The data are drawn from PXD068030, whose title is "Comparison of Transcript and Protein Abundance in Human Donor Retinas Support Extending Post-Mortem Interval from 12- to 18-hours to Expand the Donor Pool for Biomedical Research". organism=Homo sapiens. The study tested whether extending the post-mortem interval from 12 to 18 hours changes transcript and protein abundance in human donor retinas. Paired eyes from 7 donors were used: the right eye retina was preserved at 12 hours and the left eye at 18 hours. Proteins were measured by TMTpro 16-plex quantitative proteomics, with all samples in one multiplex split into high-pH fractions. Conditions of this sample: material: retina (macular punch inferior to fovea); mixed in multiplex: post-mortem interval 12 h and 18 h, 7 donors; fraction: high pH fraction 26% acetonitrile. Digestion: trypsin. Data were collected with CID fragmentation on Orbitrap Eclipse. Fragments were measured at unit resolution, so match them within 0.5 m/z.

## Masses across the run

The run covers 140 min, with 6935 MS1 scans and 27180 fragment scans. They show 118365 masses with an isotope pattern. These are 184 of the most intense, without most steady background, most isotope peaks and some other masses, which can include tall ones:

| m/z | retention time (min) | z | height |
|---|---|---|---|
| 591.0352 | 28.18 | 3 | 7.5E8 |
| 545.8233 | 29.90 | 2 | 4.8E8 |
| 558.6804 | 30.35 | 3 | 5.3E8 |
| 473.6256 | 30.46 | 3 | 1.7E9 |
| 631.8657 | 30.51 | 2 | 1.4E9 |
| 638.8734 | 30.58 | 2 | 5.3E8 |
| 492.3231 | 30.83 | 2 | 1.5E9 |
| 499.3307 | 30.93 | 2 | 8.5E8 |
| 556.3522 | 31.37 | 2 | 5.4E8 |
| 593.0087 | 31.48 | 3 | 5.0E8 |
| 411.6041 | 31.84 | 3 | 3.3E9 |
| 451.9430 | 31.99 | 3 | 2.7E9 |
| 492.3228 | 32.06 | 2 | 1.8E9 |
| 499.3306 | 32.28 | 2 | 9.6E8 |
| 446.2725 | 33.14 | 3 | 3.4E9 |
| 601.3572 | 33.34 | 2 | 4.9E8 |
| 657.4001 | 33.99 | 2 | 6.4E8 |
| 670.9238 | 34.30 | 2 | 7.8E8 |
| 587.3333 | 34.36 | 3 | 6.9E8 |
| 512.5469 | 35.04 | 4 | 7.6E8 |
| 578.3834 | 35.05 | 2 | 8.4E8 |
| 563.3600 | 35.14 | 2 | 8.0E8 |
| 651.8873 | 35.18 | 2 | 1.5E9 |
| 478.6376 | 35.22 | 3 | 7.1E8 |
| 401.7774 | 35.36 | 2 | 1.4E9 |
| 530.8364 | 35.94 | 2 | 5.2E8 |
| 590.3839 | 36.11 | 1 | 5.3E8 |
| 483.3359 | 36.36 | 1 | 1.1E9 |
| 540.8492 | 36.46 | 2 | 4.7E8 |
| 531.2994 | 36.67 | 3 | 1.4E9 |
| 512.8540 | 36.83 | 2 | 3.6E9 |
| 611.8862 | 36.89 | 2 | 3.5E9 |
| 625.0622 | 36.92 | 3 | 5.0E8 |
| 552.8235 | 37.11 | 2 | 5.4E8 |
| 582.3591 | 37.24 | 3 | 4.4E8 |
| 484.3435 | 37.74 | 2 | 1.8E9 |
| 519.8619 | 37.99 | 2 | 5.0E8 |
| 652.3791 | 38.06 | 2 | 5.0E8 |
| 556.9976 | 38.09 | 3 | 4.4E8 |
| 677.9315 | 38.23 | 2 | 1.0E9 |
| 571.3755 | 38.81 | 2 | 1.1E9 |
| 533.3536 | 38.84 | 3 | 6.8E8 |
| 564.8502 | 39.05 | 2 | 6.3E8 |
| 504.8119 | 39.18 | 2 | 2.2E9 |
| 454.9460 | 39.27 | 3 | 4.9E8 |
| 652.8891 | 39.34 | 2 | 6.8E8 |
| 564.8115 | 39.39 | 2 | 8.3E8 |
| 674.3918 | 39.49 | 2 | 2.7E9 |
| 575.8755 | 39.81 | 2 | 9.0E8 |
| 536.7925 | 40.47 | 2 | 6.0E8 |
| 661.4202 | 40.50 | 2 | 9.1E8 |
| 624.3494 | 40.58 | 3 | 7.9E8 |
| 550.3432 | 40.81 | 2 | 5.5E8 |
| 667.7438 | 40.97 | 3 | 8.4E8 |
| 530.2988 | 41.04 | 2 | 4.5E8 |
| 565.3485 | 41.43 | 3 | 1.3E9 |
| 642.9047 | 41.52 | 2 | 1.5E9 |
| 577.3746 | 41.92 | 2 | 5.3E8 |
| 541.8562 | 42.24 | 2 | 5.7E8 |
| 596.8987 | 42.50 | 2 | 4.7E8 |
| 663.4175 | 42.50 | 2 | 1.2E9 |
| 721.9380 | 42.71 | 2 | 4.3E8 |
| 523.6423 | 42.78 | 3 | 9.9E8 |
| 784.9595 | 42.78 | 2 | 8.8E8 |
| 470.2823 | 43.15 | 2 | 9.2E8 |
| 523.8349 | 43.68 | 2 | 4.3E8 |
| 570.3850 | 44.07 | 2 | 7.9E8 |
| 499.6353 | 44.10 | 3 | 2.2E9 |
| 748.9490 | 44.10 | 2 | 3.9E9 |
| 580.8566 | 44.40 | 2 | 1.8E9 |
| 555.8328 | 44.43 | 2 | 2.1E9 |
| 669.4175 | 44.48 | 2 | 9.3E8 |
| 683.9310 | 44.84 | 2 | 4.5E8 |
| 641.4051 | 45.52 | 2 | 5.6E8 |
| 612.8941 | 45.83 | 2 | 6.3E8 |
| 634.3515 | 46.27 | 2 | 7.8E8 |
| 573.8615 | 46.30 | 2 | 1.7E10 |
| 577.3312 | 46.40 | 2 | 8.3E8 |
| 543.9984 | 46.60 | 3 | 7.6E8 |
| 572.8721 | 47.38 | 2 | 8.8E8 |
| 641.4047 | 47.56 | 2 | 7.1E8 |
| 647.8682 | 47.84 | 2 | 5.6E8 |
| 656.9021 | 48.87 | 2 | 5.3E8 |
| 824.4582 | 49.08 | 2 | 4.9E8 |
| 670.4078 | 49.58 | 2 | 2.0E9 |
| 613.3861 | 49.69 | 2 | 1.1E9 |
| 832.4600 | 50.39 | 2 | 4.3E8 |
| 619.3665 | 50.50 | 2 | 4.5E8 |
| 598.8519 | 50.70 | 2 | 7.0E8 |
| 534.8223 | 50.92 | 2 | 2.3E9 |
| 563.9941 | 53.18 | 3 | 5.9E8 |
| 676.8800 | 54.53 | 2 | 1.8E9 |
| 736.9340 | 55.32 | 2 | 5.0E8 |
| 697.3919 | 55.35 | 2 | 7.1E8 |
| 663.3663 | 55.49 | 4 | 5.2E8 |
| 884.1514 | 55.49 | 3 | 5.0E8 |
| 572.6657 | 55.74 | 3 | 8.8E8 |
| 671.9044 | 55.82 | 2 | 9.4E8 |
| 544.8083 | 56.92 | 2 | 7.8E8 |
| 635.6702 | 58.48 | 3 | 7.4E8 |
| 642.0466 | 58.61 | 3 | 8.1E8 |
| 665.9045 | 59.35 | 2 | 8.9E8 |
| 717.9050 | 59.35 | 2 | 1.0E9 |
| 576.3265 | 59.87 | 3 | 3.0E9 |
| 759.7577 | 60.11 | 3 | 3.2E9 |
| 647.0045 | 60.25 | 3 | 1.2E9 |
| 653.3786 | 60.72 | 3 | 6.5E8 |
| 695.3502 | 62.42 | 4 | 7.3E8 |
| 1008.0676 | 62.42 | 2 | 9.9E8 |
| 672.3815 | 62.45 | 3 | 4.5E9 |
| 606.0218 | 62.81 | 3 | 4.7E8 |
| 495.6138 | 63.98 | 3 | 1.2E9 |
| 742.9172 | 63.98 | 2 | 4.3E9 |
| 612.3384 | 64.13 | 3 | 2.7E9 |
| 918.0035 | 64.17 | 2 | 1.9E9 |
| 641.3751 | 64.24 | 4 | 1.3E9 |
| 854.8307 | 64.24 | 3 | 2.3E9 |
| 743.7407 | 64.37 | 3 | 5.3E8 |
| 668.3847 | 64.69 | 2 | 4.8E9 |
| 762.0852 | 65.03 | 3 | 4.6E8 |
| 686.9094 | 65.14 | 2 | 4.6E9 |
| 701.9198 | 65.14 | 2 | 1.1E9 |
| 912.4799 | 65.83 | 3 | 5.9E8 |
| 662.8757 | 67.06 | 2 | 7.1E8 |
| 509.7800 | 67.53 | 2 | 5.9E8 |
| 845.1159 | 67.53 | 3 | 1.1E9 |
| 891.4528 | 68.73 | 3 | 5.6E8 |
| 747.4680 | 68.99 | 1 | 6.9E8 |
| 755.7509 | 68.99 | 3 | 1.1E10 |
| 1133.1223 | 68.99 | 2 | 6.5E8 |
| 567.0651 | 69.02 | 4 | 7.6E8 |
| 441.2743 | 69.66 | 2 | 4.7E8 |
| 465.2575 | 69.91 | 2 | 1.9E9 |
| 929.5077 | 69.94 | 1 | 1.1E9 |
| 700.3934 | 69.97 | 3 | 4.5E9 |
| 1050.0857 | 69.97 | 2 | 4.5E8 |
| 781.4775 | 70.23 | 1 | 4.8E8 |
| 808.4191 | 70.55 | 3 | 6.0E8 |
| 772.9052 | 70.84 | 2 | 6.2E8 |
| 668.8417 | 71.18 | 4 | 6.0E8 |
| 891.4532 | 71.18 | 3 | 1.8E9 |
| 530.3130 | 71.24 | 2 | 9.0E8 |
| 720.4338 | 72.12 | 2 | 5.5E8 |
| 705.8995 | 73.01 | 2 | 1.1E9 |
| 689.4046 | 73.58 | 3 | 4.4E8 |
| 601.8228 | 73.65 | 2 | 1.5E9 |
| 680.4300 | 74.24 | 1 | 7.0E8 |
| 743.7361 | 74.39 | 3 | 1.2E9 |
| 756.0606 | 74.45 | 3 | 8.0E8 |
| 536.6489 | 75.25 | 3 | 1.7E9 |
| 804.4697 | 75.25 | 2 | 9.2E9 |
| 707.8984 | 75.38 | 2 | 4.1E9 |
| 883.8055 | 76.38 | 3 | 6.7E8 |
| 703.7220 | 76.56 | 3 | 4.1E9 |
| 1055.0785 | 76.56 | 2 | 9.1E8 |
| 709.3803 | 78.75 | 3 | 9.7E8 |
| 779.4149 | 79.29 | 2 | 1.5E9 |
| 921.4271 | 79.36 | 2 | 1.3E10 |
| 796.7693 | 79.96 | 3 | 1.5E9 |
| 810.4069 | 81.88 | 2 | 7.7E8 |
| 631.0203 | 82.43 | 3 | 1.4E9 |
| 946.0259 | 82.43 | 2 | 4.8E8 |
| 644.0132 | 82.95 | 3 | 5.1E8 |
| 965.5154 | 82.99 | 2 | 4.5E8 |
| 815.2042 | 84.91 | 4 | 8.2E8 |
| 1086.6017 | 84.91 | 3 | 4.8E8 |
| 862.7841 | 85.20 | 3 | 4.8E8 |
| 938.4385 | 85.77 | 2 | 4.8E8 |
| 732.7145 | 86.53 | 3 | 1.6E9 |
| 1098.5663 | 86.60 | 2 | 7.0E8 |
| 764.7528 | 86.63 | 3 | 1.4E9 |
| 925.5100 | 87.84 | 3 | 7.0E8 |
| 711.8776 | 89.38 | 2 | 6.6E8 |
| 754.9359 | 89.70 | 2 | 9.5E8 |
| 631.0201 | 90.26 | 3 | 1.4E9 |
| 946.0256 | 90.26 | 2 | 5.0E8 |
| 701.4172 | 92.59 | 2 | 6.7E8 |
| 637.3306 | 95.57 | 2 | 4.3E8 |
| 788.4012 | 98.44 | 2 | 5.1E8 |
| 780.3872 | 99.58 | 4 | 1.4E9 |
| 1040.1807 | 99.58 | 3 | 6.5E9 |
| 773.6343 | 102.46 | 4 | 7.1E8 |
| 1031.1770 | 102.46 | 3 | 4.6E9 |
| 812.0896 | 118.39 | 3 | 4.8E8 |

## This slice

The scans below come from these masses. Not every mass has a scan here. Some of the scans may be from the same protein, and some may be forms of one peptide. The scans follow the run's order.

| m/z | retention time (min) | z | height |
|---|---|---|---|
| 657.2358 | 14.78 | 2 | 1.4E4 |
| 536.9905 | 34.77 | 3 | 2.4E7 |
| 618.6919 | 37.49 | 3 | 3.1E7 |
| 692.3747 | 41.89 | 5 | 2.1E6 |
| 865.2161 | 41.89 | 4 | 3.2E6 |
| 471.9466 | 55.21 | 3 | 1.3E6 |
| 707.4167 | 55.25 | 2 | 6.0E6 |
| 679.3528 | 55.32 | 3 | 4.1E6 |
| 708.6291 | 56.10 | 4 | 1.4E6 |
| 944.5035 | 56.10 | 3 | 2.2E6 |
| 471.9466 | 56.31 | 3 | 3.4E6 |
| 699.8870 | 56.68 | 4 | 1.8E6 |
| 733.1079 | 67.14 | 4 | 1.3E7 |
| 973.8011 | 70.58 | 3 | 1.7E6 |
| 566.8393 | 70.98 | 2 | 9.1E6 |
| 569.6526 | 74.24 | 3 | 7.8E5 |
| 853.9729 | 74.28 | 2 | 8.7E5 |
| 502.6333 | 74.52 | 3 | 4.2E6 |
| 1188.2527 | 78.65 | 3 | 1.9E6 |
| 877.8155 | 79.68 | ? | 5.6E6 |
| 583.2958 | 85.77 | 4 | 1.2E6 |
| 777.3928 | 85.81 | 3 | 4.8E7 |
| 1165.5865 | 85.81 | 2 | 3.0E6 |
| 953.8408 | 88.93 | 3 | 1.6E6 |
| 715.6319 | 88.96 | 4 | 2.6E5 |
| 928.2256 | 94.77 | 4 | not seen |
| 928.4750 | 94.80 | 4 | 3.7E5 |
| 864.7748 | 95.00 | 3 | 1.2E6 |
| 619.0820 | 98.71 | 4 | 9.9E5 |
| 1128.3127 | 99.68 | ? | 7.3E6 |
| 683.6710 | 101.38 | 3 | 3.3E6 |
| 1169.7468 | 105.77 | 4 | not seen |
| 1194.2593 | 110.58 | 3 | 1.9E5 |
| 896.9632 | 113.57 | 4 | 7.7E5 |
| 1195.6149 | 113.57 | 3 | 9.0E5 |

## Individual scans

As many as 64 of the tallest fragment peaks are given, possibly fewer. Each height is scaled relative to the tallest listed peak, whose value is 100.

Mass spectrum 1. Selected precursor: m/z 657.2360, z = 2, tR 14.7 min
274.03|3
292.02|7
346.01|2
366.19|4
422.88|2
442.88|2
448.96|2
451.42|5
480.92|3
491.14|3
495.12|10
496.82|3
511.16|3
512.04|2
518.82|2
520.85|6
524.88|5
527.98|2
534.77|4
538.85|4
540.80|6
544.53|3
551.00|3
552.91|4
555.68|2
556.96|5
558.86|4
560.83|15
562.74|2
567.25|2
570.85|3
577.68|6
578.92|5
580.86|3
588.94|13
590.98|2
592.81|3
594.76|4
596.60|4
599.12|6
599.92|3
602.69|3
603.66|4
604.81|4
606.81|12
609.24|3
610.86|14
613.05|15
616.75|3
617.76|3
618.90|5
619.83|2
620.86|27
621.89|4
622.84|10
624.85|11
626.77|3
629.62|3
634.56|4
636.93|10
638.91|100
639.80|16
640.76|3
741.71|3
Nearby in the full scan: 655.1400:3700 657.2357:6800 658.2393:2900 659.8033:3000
Sequences that fit: no reliable match

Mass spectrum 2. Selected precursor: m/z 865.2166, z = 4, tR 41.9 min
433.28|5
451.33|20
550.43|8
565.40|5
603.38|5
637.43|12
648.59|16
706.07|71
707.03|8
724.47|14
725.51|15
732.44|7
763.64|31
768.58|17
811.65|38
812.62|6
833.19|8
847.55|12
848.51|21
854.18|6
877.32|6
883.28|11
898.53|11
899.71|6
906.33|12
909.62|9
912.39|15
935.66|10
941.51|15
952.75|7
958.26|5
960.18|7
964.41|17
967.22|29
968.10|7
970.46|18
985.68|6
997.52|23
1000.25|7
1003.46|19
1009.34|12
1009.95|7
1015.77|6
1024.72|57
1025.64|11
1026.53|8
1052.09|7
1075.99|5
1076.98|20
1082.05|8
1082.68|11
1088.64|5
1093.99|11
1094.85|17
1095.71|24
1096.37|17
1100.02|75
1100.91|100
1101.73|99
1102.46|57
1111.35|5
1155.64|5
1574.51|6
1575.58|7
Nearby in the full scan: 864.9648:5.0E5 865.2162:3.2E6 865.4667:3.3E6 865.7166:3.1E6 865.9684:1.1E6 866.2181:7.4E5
Sequences that fit:
- (+304.21)-QAVEMK(+304.21)N(+0.98)DK(+304.21)SEEEQSSSSVK(+304.21): almost certain, 98%
From: Heterogeneous nuclear ribonucleoproteins C1/C2 (HNRNPC, P07910)
Marked peaks:
451.33,y1
550.43,y2
603.38,b3
637.43,y3
648.59,b6++
706.07,b7++
724.47,y4
725.51,b11+++
732.44,b4
763.64,b8++
768.58,b12+++
811.65,y5 or b13+++
883.28,b15+++
898.53,y6
899.71,y6 isotope
909.62,y16+++
912.39,b16+++
941.51,b17+++
952.75,y17+++
958.26,y12-H2O++
967.22,y12++
970.46,b18+++
985.68,y18+++
1003.46,b19+++ or y19-H2O+++
1009.34,y19+++
1015.77,y13-H2O++
1024.72,y13++
1082.05,y14++
1155.64,y8

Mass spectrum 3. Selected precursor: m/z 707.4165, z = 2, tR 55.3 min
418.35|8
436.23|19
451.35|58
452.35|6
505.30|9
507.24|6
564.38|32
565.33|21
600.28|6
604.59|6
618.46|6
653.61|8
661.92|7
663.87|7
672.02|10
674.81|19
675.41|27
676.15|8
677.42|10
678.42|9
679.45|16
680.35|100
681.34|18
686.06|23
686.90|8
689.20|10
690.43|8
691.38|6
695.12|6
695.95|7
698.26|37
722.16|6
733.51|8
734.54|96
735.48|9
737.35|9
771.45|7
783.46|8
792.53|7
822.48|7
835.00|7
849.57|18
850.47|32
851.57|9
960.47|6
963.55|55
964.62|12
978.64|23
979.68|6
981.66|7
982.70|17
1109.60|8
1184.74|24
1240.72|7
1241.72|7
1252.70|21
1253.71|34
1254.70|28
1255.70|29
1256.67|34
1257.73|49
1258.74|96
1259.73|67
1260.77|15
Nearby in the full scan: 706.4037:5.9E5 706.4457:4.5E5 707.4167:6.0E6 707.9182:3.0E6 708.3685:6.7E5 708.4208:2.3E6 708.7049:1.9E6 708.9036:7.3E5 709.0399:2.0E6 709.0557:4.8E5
Sequences that fit:
- (+304.21)-MEDGLIK(+304.21): almost certain, 99%
From: Dihydropyrimidinase-related protein 3 (DPYSL3, Q14195) (or a close relative)
Marked peaks:
436.23,b1
451.35,y1
452.35,y1 isotope
564.38,y2
565.33,b2
677.42,y3
680.35,b3
681.34,b3 isotope
698.26,prec-H2O++
734.54,y4
735.48,y4 isotope
737.35,b4
822.48,a5
849.57,y5
850.47,b5
851.57,b5 isotope
963.55,b6
964.62,b6 isotope
978.64,y6
979.68,y6 isotope

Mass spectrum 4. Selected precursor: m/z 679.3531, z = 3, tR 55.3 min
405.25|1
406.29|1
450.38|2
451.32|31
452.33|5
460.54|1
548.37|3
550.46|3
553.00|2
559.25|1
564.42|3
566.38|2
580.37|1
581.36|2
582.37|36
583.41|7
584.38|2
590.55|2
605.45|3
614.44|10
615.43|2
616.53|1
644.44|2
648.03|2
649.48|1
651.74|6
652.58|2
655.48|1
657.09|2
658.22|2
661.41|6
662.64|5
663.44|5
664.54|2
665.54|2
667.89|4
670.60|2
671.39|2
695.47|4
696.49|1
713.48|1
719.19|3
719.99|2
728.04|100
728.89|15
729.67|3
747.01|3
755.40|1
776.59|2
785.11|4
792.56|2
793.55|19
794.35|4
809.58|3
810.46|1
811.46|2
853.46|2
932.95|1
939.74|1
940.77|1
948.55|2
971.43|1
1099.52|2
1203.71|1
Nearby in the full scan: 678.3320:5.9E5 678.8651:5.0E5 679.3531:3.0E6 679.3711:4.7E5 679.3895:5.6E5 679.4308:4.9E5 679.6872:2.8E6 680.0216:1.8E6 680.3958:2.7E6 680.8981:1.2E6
Sequences that fit:
- (+304.21)-TFEEC(+57.02)QQNLMK(+304.21): almost certain, 99%
From: E3 SUMO-protein ligase RanBP2 (RANBP2, P49792)
Marked peaks:
451.32,y1
452.33,y1 isotope
550.46,b6++
564.42,y2-H2O
582.37,y2
583.41,y2 isotope
614.44,b7++
671.39,b8++
695.47,y3
696.49,y3 isotope
728.04,b9++
793.55,b10++
809.58,y4
810.46,y4 isotope
811.46,b4
1099.52,b6

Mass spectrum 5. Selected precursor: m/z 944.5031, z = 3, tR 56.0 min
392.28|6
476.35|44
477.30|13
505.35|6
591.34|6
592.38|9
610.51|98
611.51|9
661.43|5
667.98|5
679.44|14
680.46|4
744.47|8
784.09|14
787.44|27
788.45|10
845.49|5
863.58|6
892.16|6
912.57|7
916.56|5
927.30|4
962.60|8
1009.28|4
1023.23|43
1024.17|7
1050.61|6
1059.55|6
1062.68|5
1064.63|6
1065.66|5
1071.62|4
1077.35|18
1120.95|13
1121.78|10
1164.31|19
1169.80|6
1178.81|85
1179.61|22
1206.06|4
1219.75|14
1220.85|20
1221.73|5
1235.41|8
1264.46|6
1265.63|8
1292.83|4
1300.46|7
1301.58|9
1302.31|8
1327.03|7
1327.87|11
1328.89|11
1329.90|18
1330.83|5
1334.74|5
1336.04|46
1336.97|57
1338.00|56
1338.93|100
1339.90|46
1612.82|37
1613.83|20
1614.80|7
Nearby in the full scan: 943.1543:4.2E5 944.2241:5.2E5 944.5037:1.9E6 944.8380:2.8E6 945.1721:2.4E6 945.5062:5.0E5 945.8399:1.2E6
Sequences that fit:
- (+304.21)-SISSPSVSSETMDK(+304.21)PVDLSTR: almost certain, 99%
From: E3 SUMO-protein ligase RanBP2 (RANBP2, P49792)
Marked peaks:
392.28,b1
476.35,y4
477.30,y4 isotope
505.35,b2
591.34,y5
592.38,b3
610.51,y8++
661.43,b4-H2O
667.98,y9++
679.44,b4
680.46,b4 isotope
784.09,y11++
787.44,y7
788.45,y7 isotope
845.49,b6-H2O
863.58,b6
892.16,y13++
962.60,b7
1023.23,b14++
1062.68,b15-H2O++
1071.62,b15++
1077.35,y17++
1120.95,y18++ or b16++
1164.31,y19++
1169.80,b17-H2O++
1178.81,b17++
1219.75,y8
1220.85,y20++
1235.41,b18++
1265.63,b10
1334.74,y9
1612.82,b13
1613.83,b13 isotope

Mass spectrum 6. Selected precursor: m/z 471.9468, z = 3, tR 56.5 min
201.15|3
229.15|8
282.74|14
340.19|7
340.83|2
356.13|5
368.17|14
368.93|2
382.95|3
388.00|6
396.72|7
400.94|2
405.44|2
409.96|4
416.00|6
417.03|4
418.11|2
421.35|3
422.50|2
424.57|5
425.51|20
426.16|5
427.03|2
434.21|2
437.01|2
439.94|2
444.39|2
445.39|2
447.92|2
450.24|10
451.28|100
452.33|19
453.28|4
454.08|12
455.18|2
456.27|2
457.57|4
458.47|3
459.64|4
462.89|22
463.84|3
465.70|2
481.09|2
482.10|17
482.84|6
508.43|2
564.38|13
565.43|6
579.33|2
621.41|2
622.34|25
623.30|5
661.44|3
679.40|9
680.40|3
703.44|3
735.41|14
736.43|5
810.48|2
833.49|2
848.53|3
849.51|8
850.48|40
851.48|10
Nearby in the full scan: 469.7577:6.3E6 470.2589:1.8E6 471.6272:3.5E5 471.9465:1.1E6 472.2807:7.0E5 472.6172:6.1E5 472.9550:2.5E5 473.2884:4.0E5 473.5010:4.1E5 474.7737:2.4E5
Sequences that fit:
- (+304.21)-EGMIDIK(+304.21): more likely than not, 80%
- (+304.21)-MEDGLIK(+304.21): less likely, 15%
Marked peaks for the leading candidate:
282.74,y2++
340.19,y3++
368.17,b4++
396.72,y4++
451.28,y1
452.33,y1 isotope
564.38,y2
565.43,y2 isotope
622.34,b3
623.30,b3 isotope
661.44,y3-H2O
679.40,y3
680.40,y3 isotope
735.41,b4
736.43,b4 isotope
850.48,b5
851.48,b5 isotope

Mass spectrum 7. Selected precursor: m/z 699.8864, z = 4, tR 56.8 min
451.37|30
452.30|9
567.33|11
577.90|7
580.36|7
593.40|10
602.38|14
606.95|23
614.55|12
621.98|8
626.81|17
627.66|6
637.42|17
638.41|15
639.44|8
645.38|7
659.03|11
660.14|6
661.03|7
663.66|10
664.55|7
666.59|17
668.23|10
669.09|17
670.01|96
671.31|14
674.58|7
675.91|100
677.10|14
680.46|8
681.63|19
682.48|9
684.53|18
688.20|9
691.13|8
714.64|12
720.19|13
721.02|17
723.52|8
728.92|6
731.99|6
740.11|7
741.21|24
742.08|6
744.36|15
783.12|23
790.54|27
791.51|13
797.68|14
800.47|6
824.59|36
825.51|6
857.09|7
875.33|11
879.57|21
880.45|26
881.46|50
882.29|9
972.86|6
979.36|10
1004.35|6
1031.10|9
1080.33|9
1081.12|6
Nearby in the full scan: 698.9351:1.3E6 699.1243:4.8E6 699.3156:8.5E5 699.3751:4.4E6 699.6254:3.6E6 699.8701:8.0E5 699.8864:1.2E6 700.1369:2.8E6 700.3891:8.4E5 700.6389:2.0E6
Sequences that fit:
- (+304.21)-FDAPEDSHLEK(+304.21)EPLEK(+304.21): almost certain, 99%
From: Succinate dehydrogenase assembly factor 4, mitochondrial (SDHAF4, Q5VUM1)
Marked peaks:
451.37,y1
567.33,b2
577.90,y9+++
580.36,y2
602.38,b8++
606.95,y10+++
659.03,b9++
670.01,b12+++
723.52,b10++
741.21,y7++
744.36,y14+++
790.54,y4
791.51,y4 isotope
797.68,y8++
857.09,y9-H2O++
979.36,b6
1004.35,b12++
1080.33,y13++

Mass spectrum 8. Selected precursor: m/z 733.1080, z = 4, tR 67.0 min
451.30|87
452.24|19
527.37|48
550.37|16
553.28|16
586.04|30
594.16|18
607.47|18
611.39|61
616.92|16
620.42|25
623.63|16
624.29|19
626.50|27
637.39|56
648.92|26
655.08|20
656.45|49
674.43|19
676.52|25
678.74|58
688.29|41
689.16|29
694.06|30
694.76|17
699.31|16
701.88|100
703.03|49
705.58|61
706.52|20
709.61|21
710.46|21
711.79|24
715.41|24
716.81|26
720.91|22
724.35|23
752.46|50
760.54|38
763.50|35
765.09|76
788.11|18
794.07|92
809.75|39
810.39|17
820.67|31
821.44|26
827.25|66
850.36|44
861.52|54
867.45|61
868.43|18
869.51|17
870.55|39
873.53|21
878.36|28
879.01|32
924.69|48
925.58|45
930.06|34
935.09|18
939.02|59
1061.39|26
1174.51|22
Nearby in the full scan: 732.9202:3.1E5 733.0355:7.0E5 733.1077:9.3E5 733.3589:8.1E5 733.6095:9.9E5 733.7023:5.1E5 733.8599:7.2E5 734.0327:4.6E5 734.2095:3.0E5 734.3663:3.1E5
Sequences that fit:
- (+304.21)-SC(+57.02)C(+57.02)DYALHVDITHWN(+0.98)DSVK(+304.21): almost certain, 99%
From: Dihydropyrimidinase-related protein 3 (DPYSL3, Q14195)
Marked peaks:
451.30,y1
452.24,y1 isotope
527.37,y6++
550.37,y2
620.42,y3-NH3
637.39,y3
656.45,b8++
701.88,y15+++
752.46,y4
760.54,y10++
763.50,b10++
809.75,y11++
827.25,b4 or b18+++
867.45,y5
868.43,y5 isotope
870.55,b12++
878.36,y12++
935.09,y13++
939.02,b13++
1061.39,b6
1174.51,b7

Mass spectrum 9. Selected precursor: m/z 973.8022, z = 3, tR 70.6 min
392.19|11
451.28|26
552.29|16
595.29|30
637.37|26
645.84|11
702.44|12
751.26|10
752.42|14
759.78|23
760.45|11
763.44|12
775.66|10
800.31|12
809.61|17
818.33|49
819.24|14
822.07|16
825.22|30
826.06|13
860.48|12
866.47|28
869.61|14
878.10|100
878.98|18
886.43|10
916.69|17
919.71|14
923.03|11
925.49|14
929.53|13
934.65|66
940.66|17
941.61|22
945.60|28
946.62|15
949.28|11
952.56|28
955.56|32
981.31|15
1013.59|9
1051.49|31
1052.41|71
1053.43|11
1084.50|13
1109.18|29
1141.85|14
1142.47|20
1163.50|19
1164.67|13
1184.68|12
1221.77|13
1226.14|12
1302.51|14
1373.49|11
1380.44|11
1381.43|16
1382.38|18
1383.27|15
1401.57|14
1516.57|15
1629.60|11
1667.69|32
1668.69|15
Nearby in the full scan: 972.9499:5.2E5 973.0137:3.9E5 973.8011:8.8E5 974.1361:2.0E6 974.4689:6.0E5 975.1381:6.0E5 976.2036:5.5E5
Compared with scan 8, this peptide measures about 10.02 Da lighter. Recurring here: scan 8's y1, y3, y4, y11++ and y12++.
Sequences that fit:
- (+304.21)-SC(+57.02)C(+47.98)DYALHVDITHWNDSVK(+304.21): highly likely, 90%
From: Dihydropyrimidinase-related protein 3 (DPYSL3, Q14195)
Marked peaks:
392.19,b1
451.28,y1
552.29,b2
595.29,y7++
637.37,y3
645.84,y8++
702.44,y9++
752.42,y4
759.78,y10++
800.31,b4-H2O
809.61,y11++
818.33,b4
819.24,b4 isotope
866.47,y5
878.10,y12++
925.49,b13-H2O++ or y13-H2O++
934.65,y13++ or b13++
981.31,b5
1051.49,y15++
1052.41,b6
1053.43,b6 isotope
1084.50,b15++
1109.18,y16++
1142.47,b16++
1184.68,y17++
1226.14,b18-H2O++
1302.51,b8
1401.57,b9
1516.57,b10
1629.60,b11

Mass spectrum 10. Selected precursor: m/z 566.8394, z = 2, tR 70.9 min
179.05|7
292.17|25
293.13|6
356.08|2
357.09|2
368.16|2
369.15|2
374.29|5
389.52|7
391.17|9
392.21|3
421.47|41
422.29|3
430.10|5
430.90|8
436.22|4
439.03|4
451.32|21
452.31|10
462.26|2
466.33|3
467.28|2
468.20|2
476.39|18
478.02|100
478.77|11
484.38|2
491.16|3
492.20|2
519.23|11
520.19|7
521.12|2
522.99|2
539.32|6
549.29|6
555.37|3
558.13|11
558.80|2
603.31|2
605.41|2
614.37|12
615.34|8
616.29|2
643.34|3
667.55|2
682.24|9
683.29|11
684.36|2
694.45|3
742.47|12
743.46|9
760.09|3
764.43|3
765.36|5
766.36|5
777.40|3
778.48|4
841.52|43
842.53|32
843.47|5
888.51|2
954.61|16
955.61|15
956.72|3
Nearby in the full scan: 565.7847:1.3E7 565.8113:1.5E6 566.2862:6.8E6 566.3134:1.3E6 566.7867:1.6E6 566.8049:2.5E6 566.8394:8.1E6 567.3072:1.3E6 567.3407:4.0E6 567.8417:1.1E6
Sequences that fit:
- (+304.21)-GAPLVVIC(+57.02): almost certain, 98%
From: Dihydropyrimidinase-related protein 3 (DPYSL3, Q14195)
Marked peaks:
179.05,y1
292.17,y2
391.17,y3
392.21,y3 isotope
558.13,prec-H2O++
643.34,b4
742.47,b5
841.52,b6
954.61,b7

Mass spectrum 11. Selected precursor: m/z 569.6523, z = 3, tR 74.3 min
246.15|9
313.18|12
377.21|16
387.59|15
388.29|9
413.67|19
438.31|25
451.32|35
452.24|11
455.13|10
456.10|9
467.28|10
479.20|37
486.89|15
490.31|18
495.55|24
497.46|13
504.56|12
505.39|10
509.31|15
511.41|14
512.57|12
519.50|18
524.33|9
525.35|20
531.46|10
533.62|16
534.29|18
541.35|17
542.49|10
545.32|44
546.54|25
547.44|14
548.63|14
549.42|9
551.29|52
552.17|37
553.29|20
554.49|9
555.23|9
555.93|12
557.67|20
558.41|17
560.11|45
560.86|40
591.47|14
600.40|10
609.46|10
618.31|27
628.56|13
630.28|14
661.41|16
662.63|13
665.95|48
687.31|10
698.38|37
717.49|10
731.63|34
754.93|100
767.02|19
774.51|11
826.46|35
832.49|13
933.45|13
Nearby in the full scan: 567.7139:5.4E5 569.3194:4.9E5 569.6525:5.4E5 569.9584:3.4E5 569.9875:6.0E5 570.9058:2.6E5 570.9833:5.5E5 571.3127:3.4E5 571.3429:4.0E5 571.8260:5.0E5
Sequences that fit:
- (+304.21)-LQDLTDVQIMAR: highly likely, 90%
From: SLAIN motif-containing protein 1 (SLAIN1, Q8ND83)
Marked peaks:
246.15,y2
377.21,y3
467.28,y8++
490.31,y4
545.32,b7++
600.40,y5-H2O or b8-H2O++
609.46,b8++
618.31,y5
661.41,b3
665.95,b9++
717.49,y6
731.63,b10++
767.02,b11++
774.51,b4
832.49,y7
933.45,y8

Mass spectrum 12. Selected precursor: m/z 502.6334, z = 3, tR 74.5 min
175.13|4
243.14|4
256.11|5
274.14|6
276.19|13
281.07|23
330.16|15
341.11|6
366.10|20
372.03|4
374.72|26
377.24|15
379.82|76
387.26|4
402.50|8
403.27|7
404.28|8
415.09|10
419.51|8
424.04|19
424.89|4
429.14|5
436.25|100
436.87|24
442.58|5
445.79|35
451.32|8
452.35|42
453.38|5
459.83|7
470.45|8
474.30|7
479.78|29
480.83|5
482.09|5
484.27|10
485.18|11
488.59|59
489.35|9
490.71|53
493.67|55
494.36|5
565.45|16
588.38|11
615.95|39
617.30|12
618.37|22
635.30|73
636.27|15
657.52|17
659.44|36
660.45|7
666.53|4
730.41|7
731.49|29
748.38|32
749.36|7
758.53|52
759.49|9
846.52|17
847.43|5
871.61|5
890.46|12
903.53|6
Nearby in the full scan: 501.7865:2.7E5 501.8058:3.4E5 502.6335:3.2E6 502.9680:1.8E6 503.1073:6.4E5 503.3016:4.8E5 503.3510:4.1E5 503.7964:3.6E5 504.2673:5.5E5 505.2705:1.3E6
Sequences that fit:
- (+304.21)-IAVAVLEETTR: almost certain, 99%
From: E3 SUMO-protein ligase RanBP2 (RANBP2, P49792) (or a close relative)
Marked peaks:
175.13,y1
276.19,y2
374.72,y6++
377.24,y3
379.82,b5++
436.25,b6++
459.83,y8++
565.45,b8++
588.38,b3
615.95,b9++
617.30,y5-H2O
635.30,y5
636.27,y5 isotope
657.52,b10-H2O++
659.44,b4
660.45,b4 isotope
666.53,b10++
730.41,y6-H2O
748.38,y6
749.36,y6 isotope
758.53,b5
759.49,b5 isotope
871.61,b6

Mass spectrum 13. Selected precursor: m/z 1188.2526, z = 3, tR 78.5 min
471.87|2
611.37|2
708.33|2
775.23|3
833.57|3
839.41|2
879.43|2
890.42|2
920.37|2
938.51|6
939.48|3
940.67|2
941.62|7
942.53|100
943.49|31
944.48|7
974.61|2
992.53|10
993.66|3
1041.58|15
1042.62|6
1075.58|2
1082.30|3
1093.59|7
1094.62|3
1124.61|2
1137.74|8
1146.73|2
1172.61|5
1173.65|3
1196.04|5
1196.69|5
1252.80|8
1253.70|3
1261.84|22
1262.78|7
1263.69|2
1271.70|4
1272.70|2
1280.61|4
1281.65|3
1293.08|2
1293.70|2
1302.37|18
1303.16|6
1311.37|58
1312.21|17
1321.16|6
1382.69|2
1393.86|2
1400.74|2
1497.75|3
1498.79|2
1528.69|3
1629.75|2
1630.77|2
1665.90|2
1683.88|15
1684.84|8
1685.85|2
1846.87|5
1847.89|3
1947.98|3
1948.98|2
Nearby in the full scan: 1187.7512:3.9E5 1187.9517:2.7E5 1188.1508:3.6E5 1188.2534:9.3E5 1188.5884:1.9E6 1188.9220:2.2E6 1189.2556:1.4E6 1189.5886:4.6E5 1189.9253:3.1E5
Sequences that fit:
- (+304.21)-SQTEEITSTTDSVYTGGTEVMVPSFC(+57.02)K(+304.21): almost certain, 99%
From: E3 SUMO-protein ligase RanBP2 (RANBP2, P49792)
Marked peaks:
471.87,y5++
611.37,y2
833.57,b13-H2O++
879.43,b5
942.53,y5
943.49,y5 isotope
992.53,b6
993.66,b6 isotope
1041.58,y6
1042.62,y6 isotope
1075.58,b7-H2O
1093.59,b7
1094.62,b7 isotope
1137.74,b19-H2O++
1146.73,b19++
1172.61,y7
1173.65,y7 isotope
1196.04,b20++
1252.80,b21-H2O++
1261.84,b21++
1271.70,y8
1272.70,y8 isotope
1302.37,b22-H2O++
1311.37,b22++
1382.69,b10
1400.74,y9
1497.75,b11
1498.79,b11 isotope
1683.88,b13
1684.84,b13 isotope
1846.87,b14
1847.89,b14 isotope
1947.98,b15
1948.98,b15 isotope

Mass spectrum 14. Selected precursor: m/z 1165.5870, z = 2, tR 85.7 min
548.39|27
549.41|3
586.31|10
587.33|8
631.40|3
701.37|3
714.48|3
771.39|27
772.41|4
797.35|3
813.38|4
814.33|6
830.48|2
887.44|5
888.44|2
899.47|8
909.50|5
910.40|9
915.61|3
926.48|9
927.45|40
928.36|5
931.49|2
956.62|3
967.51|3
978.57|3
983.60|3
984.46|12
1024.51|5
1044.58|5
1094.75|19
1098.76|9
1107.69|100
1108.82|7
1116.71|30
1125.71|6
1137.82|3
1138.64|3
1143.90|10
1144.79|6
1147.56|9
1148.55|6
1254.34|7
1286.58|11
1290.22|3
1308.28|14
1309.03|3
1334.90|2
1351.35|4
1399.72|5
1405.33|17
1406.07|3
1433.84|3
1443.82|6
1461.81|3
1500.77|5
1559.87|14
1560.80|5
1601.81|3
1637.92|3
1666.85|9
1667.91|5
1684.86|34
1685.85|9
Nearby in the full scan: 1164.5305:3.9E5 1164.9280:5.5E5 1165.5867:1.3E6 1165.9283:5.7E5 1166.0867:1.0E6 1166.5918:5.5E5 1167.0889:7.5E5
Sequences that fit:
- (+304.21)-GMYDGPVFDLTTT(+79.97)PK(+304.21): almost certain, 98%
From: Dihydropyrimidinase-related protein 3 (DPYSL3, Q14195)
Marked peaks:
548.39,y2
549.41,y2 isotope
631.40,y3-H3PO4
771.39,b4
772.41,b4 isotope
813.38,y4-NH3
830.48,y4
910.40,y13-H2O++
931.49,y5
1024.51,b7
1044.58,y6
1116.71,prec-H3PO4++
1286.58,b9
1399.72,b10
1461.81,y11-H3PO4
1500.77,b11
1559.87,y11
1560.80,y11 isotope
1601.81,b12
1684.86,b13-H3PO4
1685.85,b13-H3PO4 isotope

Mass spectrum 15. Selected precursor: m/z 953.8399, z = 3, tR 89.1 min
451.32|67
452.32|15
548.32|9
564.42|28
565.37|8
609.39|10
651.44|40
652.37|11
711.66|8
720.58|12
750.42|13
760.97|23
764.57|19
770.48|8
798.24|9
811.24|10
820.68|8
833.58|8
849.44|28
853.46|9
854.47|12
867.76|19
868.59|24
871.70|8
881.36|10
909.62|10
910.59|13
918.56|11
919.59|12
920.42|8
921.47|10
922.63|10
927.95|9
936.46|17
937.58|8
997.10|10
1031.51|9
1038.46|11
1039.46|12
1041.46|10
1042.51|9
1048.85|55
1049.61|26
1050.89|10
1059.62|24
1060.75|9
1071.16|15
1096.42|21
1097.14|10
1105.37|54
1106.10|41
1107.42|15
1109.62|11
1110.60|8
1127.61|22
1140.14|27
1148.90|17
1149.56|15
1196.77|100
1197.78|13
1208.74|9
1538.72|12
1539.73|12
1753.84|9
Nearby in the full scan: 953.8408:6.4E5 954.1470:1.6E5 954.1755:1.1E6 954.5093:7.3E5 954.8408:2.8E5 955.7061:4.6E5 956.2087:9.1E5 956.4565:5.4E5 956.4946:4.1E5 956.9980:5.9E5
Sequences that fit:
- (+304.21)-SASSNSAEAGGDTVTLDDILSLK(+304.21): highly likely, 90%
From: Transcription factor 20 (TCF20, Q9UGU0)
Marked peaks:
451.32,y1
452.32,y1 isotope
564.42,y2
565.37,y2 isotope
609.39,a4
651.44,y3
652.37,y3 isotope
720.58,b13++
760.97,b14-H2O++
764.57,y4
820.68,b15++
1038.46,b8
1039.46,b19-H2O++
1048.85,b19++
1105.37,b20++
1109.62,b9
1110.60,b9 isotope
1148.90,b21++
1149.56,b10-NH3
1538.72,b14
1539.73,b14 isotope

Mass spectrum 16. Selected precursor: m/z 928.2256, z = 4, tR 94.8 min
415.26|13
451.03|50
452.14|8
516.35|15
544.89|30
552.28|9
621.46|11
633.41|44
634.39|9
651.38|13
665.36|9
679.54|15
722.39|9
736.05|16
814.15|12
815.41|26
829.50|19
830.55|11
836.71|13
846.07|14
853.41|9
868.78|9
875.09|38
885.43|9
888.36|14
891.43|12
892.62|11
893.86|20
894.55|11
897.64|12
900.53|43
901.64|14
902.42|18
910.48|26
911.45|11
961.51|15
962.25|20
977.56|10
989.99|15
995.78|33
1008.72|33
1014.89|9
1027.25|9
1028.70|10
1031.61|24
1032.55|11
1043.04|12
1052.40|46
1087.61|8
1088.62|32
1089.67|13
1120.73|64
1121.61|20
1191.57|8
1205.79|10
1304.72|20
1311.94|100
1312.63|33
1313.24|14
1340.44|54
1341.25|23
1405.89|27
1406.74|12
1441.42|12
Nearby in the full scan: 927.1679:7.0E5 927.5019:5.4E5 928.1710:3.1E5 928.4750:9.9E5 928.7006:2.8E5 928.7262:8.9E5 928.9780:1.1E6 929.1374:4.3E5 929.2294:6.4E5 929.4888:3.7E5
Sequences that fit:
- (+304.21)-TVQPVAMGPDGLPVDASSVSNNYIQTLGR(+0.98)DFR: less likely, 15%
- (+304.21)-TVQPVAMGPDGLPVDASSVSNN(+0.98)YIQTLGRDFR: less likely, 10%
- (+304.21)-TVQPVAMGPDGLPVDASSVSN(+0.98)NYIQTLGRDFR: less likely, 10%
From: Catenin delta-1 (CTNND1, O60716), if the peptide is right
Marked peaks for the leading candidate:
451.03,b6++
633.41,b3
634.39,b3 isotope
651.38,y5
829.50,b5
830.55,b5 isotope
875.09,y24+++
900.53,b6
901.64,b6 isotope
961.51,b17-H2O++ or y27+++
1031.61,b7
1032.55,b7 isotope
1088.62,b8
1089.67,b8 isotope
1120.73,y20++
1205.79,y22++
1311.94,y24++
1340.44,y25++
1405.89,y26++
1441.42,y27++

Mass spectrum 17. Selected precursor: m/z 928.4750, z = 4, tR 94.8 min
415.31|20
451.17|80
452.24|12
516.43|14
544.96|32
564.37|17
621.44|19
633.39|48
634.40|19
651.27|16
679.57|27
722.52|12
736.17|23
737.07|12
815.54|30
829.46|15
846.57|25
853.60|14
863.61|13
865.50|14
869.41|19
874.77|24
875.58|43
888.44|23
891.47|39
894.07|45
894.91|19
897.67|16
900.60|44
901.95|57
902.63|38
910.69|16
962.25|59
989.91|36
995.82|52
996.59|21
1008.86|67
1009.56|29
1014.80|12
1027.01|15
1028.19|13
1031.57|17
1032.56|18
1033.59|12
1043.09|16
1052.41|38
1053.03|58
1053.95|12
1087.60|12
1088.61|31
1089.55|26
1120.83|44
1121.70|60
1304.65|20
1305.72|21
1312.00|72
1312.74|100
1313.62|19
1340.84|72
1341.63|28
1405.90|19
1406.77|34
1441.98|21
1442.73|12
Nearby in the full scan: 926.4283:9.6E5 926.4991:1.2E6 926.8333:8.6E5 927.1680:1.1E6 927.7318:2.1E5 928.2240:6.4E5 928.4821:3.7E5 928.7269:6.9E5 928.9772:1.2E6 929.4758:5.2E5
Sequences that fit:
- (+304.21)-TVQPVAMGPDGLPVDASSVSNN(+0.98)YIQTLGRDFR isolated at M+1: less likely, 30%
- (+304.21)-TVQPVAMGPDGLPVDASSVSN(+0.98)NYIQTLGRDFR isolated at M+1: less likely, 20%
- (+304.21)-TVQPVAMGPDGLPVDASSVSNNYIQ(+0.98)TLGRDFR isolated at M+1: less likely, 5%
From: Catenin delta-1 (CTNND1, O60716), if the peptide is right
Marked peaks for the leading candidate:
633.39,b3
634.40,b3 isotope
829.46,b5
894.07,y25+++
900.60,b6
1031.57,b7
1087.60,y9-H2O
1088.61,b8
1089.55,b8 isotope
1120.83,y20++
1312.00,y24++
1405.90,y26++

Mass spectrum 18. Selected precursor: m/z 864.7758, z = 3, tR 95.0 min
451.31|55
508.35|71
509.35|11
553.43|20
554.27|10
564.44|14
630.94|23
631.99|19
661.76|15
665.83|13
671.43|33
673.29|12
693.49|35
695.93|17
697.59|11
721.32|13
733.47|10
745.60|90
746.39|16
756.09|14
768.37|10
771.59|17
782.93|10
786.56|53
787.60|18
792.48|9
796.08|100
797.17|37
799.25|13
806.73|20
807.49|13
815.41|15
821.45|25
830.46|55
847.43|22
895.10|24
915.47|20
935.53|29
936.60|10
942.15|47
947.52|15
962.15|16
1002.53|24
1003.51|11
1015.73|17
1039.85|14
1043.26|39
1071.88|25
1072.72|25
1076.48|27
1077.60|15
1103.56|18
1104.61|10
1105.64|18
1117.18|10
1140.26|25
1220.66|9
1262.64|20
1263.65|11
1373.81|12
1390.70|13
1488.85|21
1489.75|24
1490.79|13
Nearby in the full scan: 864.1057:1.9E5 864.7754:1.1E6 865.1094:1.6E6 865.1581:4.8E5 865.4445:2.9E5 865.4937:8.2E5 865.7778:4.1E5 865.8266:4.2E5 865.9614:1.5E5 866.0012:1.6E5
Sequences that fit:
- (+304.21)-WLEDVEWQVTSEDYGK(+304.21): almost certain, 99%
From: Spectrin alpha chain, erythrocytic 1 (SPTA1, P02549)
Marked peaks:
451.31,y1
508.35,y2
509.35,y2 isotope
665.83,y9++
671.43,y3
695.93,b8++
733.47,b3
745.60,b9++
786.56,y4
787.60,y4 isotope
796.08,b10++
830.46,b4-H2O or b11-H2O++
895.10,b12-H2O++
915.47,y5
947.52,b5
1002.53,y6
1003.51,y6 isotope
1043.26,b14++
1076.48,b6
1077.60,b6 isotope
1103.56,y7
1104.61,y7 isotope
1262.64,b7
1263.65,b7 isotope
1390.70,b8
1489.75,b9
1490.79,b9 isotope

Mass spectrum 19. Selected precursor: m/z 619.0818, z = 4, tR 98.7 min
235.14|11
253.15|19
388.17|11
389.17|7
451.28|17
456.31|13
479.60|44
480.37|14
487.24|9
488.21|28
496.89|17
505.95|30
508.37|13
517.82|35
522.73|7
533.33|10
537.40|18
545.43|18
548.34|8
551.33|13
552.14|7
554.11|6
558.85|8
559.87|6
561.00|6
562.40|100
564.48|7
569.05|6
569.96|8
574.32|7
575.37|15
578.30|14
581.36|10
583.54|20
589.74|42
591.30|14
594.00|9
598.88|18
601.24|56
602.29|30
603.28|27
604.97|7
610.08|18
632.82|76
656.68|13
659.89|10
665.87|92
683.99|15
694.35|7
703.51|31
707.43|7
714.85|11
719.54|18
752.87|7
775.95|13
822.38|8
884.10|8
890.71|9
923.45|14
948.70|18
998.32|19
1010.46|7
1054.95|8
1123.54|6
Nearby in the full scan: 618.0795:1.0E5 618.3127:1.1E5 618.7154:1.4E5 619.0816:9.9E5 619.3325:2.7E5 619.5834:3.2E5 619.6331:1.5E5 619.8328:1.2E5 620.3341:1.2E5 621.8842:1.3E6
Sequences that fit:
- (+304.21)-M(+15.99)EIVDHALHALTDEVIIPH: almost certain, 99%
From: Catenin delta-1 (CTNND1, O60716)
Marked peaks:
235.14,y2-H2O
253.15,y2
517.82,b11+++
522.73,y14+++
545.43,y10-H2O++ or b12-H2O+++
558.85,b7++
578.30,y5
581.36,b2
589.74,b13+++
632.82,b14+++
665.87,b15+++
683.99,b9++
694.35,b3
703.51,b16+++
707.43,y6
714.85,y13++
719.54,b10++
775.95,b11++
822.38,y7
884.10,b13++
890.71,y16++
923.45,y8
948.70,b14++
998.32,b15++
1054.95,b16++

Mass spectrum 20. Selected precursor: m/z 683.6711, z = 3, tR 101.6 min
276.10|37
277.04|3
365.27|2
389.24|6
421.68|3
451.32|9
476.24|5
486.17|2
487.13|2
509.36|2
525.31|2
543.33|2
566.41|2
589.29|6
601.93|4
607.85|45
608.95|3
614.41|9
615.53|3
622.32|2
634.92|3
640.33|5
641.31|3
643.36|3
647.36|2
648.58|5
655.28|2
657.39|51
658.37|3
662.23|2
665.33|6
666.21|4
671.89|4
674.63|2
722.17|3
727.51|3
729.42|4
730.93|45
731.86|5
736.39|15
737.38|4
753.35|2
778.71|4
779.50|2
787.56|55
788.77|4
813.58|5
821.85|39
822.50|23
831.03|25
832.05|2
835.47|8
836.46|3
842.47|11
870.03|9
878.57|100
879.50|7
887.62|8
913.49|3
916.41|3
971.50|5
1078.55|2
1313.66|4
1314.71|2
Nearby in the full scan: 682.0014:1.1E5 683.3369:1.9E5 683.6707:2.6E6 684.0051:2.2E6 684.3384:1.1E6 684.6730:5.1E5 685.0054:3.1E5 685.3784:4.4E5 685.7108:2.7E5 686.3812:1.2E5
Sequences that fit:
- (+304.21)-GM(+15.99)YGIENEVFLSLPC(+57.02): highly likely, 90%
From: L-lactate dehydrogenase B chain (LDHB, P07195)
Marked peaks:
276.10,y2
389.24,y3
476.24,y4
509.36,b2
543.33,b7++
589.29,y5
607.85,b8++
657.39,b9++
729.42,b4
730.93,b10++
736.39,y6
737.38,y6 isotope
787.56,b11++
821.85,b12-H2O++
831.03,b12++
835.47,y7
836.46,y7 isotope
842.47,b5
878.57,b13-H2O++
887.62,b13++
971.50,b6
1078.55,y9
1313.66,b9
1314.71,b9 isotope

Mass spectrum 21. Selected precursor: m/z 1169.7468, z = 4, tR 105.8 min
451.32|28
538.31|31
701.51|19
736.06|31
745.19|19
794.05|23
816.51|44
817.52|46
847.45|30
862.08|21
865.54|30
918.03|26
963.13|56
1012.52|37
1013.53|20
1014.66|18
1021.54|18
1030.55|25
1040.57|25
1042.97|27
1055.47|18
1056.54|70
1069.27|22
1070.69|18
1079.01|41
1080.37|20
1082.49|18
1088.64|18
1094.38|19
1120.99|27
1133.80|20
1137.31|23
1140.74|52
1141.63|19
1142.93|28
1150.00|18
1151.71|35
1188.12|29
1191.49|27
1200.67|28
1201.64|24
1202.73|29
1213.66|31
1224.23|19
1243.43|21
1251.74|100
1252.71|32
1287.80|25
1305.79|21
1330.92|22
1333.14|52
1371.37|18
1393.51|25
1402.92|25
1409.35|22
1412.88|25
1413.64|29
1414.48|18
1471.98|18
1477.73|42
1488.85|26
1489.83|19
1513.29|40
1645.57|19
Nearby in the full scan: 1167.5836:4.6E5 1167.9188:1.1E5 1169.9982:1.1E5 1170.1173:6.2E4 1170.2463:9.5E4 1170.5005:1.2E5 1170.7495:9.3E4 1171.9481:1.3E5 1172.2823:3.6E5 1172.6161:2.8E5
Sequences that fit:
- (+304.21)-QLGDFFGMSNSYAEC(+57.02)YPATMDDMAVDS(+79.97)DEEVDYSK(+304.21): less likely, 35%
- (+304.21)-QLGDFFGMSNS(+79.97)YAEC(+57.02)YPATMDDMAVDSDEEVDYSK(+304.21): less likely, 15%
- (+304.21)-QLGDFFGMSNSYAEC(+57.02)YPAT(+79.97)MDDMAVDSDEEVDYSK(+304.21): less likely, 15%
- (+304.21)-QLGDFFGMS(+79.97)NSYAEC(+57.02)YPATMDDMAVDSDEEVDYSK(+304.21): less likely, 10%
From: Protein Red (IK, Q13123), if the peptide is right
Marked peaks for the leading candidate:
451.32,y1
538.31,y2
701.51,y3
816.51,y4
847.45,b5-H2O
865.54,b5
1012.52,b6
1013.53,b6 isotope
1200.67,b8
1201.64,b8 isotope
1213.66,b19-H2O++
1251.74,y19++
1333.14,y20++
1477.73,y22++
1488.85,b11
1489.83,b11 isotope
1513.29,y23++

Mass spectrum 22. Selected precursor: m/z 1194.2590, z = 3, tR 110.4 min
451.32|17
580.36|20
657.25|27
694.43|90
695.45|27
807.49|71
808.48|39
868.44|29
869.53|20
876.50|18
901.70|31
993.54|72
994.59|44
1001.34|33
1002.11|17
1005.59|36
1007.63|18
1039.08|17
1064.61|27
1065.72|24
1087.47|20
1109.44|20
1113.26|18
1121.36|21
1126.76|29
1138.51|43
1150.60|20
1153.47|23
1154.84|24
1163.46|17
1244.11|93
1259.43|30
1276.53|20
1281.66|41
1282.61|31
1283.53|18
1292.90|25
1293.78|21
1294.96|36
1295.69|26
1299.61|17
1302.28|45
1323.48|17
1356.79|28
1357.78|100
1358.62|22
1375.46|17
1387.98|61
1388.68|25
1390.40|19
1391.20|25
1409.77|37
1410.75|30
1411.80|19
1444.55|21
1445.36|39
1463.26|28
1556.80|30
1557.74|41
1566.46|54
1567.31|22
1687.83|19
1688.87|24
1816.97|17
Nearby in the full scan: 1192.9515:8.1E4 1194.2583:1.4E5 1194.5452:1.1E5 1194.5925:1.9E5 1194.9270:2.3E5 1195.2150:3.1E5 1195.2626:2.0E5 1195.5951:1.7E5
Sequences that fit:
- (+304.21)-LEESLEYLQFMQNAEEEEAWINEK(+304.21): almost certain, 99%
From: Spectrin alpha chain, erythrocytic 1 (SPTA1, P02549)
Marked peaks:
451.32,y1
580.36,y2
694.43,y3
695.45,y3 isotope
807.49,y4
808.48,y4 isotope
876.50,b5
993.54,y5
994.59,y5 isotope
1001.34,b14++
1005.59,b6
1064.61,y6
1150.60,b7-H2O or y16++
1259.43,b18++
1281.66,b8
1282.61,b8 isotope
1294.96,b19++
1387.98,b20++
1409.77,b9 or y20++
1556.80,b10
1687.83,b11
1688.87,b11 isotope

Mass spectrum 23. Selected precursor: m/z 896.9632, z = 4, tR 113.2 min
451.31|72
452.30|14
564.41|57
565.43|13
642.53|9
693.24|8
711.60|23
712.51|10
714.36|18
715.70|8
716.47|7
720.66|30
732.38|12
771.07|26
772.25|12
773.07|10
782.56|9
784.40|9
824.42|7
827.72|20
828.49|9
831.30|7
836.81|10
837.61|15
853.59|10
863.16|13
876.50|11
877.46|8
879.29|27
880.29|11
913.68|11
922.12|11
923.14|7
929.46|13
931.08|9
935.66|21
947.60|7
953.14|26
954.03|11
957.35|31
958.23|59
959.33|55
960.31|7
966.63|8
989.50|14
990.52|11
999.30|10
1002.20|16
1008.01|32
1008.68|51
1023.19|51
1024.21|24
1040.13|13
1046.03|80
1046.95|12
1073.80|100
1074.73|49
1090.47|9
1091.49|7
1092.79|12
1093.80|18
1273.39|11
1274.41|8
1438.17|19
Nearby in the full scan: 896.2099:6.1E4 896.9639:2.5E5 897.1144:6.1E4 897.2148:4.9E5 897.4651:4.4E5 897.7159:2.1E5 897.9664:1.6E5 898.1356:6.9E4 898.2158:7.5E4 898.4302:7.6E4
Sequences that fit:
- (+304.21)-FAQENELM(+15.99)FLETSALTGENVEEAFLK(+304.21): highly likely, 90%
From: Ras-related protein Rab-4B (RAB4B, P61018)
Marked peaks:
451.31,y1
564.41,y2
565.43,y2 isotope
711.60,y3
712.51,y3 isotope
720.66,y10++
771.07,y11++
782.56,y4
827.72,y12++
863.16,y13++
876.50,b5-H2O
922.12,b13-H2O++
931.08,b13++
957.35,y15++
966.63,b14++
1023.19,b15++
1073.80,b16++
1273.39,b20++ or y20-NH3++
1438.17,b23++

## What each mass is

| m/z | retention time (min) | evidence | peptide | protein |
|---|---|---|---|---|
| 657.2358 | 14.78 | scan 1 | unassigned | - |
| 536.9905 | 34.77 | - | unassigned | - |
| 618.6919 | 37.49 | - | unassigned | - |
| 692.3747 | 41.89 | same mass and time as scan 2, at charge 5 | (+304.21)-QAVEMK(+304.21)N(+0.98)DK(+304.21)SEEEQSSSSVK(+304.21) | HNRNPC |
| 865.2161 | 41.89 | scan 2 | (+304.21)-QAVEMK(+304.21)N(+0.98)DK(+304.21)SEEEQSSSSVK(+304.21) | HNRNPC |
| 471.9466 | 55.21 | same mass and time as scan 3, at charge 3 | (+304.21)-MEDGLIK(+304.21) | DPYSL3 (or a close relative) |
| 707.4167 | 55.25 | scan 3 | (+304.21)-MEDGLIK(+304.21) | DPYSL3 (or a close relative) |
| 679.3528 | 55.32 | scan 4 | (+304.21)-TFEEC(+57.02)QQNLMK(+304.21) | RANBP2 |
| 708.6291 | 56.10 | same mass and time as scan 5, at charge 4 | (+304.21)-SISSPSVSSETMDK(+304.21)PVDLSTR | RANBP2 |
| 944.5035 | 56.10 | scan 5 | (+304.21)-SISSPSVSSETMDK(+304.21)PVDLSTR | RANBP2 |
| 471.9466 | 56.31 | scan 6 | (+304.21)-EGMIDIK(+304.21) (uncertain) | - |
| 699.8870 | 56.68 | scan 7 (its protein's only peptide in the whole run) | (+304.21)-FDAPEDSHLEK(+304.21)EPLEK(+304.21) | SDHAF4 (rests on one peptide) |
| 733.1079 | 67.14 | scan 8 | (+304.21)-SC(+57.02)C(+57.02)DYALHVDITHWN(+0.98)DSVK(+304.21) | DPYSL3 |
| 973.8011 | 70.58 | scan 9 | (+304.21)-SC(+57.02)C(+47.98)DYALHVDITHWNDSVK(+304.21) | DPYSL3 |
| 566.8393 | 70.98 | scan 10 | (+304.21)-GAPLVVIC(+57.02) | DPYSL3 |
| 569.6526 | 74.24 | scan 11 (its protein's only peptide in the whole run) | (+304.21)-LQDLTDVQIMAR | SLAIN1 (rests on one peptide) |
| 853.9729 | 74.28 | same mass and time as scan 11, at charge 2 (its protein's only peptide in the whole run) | (+304.21)-LQDLTDVQIMAR | SLAIN1 (rests on one peptide) |
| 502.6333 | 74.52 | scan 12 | (+304.21)-IAVAVLEETTR | RANBP2 (or a close relative) |
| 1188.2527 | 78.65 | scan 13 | (+304.21)-SQTEEITSTTDSVYTGGTEVMVPSFC(+57.02)K(+304.21) | RANBP2 |
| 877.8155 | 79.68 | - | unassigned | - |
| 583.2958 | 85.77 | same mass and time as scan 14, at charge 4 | (+304.21)-GMYDGPVFDLTTT(+79.97)PK(+304.21) | DPYSL3 |
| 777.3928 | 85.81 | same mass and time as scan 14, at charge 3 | (+304.21)-GMYDGPVFDLTTT(+79.97)PK(+304.21) | DPYSL3 |
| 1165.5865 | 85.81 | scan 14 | (+304.21)-GMYDGPVFDLTTT(+79.97)PK(+304.21) | DPYSL3 |
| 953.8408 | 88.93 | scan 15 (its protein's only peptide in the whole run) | (+304.21)-SASSNSAEAGGDTVTLDDILSLK(+304.21) | TCF20 (rests on one peptide) |
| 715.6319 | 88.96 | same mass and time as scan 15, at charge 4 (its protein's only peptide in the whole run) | (+304.21)-SASSNSAEAGGDTVTLDDILSLK(+304.21) | TCF20 (rests on one peptide) |
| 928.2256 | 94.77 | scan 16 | (+304.21)-TVQPVAMGPDGLPVDASSVSNNYIQTLGR(+0.98)DFR (only a guess) | CTNND1, if the peptide is right |
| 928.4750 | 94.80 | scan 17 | (+304.21)-TVQPVAMGPDGLPVDASSVSNN(+0.98)YIQTLGRDFR isolated at M+1 (only a guess) | CTNND1, if the peptide is right |
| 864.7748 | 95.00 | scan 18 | (+304.21)-WLEDVEWQVTSEDYGK(+304.21) | SPTA1 |
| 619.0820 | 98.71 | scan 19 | (+304.21)-M(+15.99)EIVDHALHALTDEVIIPH | CTNND1 |
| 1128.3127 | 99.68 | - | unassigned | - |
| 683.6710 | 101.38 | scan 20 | (+304.21)-GM(+15.99)YGIENEVFLSLPC(+57.02) | LDHB |
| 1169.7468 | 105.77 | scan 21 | (+304.21)-QLGDFFGMSNSYAEC(+57.02)YPATMDDMAVDS(+79.97)DEEVDYSK(+304.21) (only a guess) | IK, if the peptide is right |
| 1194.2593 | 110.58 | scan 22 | (+304.21)-LEESLEYLQFMQNAEEEEAWINEK(+304.21) | SPTA1 |
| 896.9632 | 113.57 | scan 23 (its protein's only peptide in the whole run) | (+304.21)-FAQENELM(+15.99)FLETSALTGENVEEAFLK(+304.21) | RAB4B (rests on one peptide) |
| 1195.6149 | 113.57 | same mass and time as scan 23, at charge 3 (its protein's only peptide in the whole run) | (+304.21)-FAQENELM(+15.99)FLETSALTGENVEEAFLK(+304.21) | RAB4B (rests on one peptide) |

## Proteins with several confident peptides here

- Scans 3, 8, 9, 10 and 14: 4 peptides of Dihydropyrimidinase-related protein 3 (DPYSL3, Q14195). These scans cover residues 37-43, 131-149, 441-448 and 497-511 of its 570 residues. 1 of the peptides could also come from a close relative.
- Scans 4, 5, 12 and 13: 4 peptides of E3 SUMO-protein ligase RanBP2 (RANBP2, P49792). These scans cover residues 2467-2477, 2766-2792, 2802-2822 and 3036-3046 of its 3224 residues. 1 of the peptides could also come from a close relative.
- Scans 18 and 22: 2 peptides of Spectrin alpha chain, erythrocytic 1 (SPTA1, P02549). These scans cover residues 702-717 and 1815-1838 of its 2419 residues.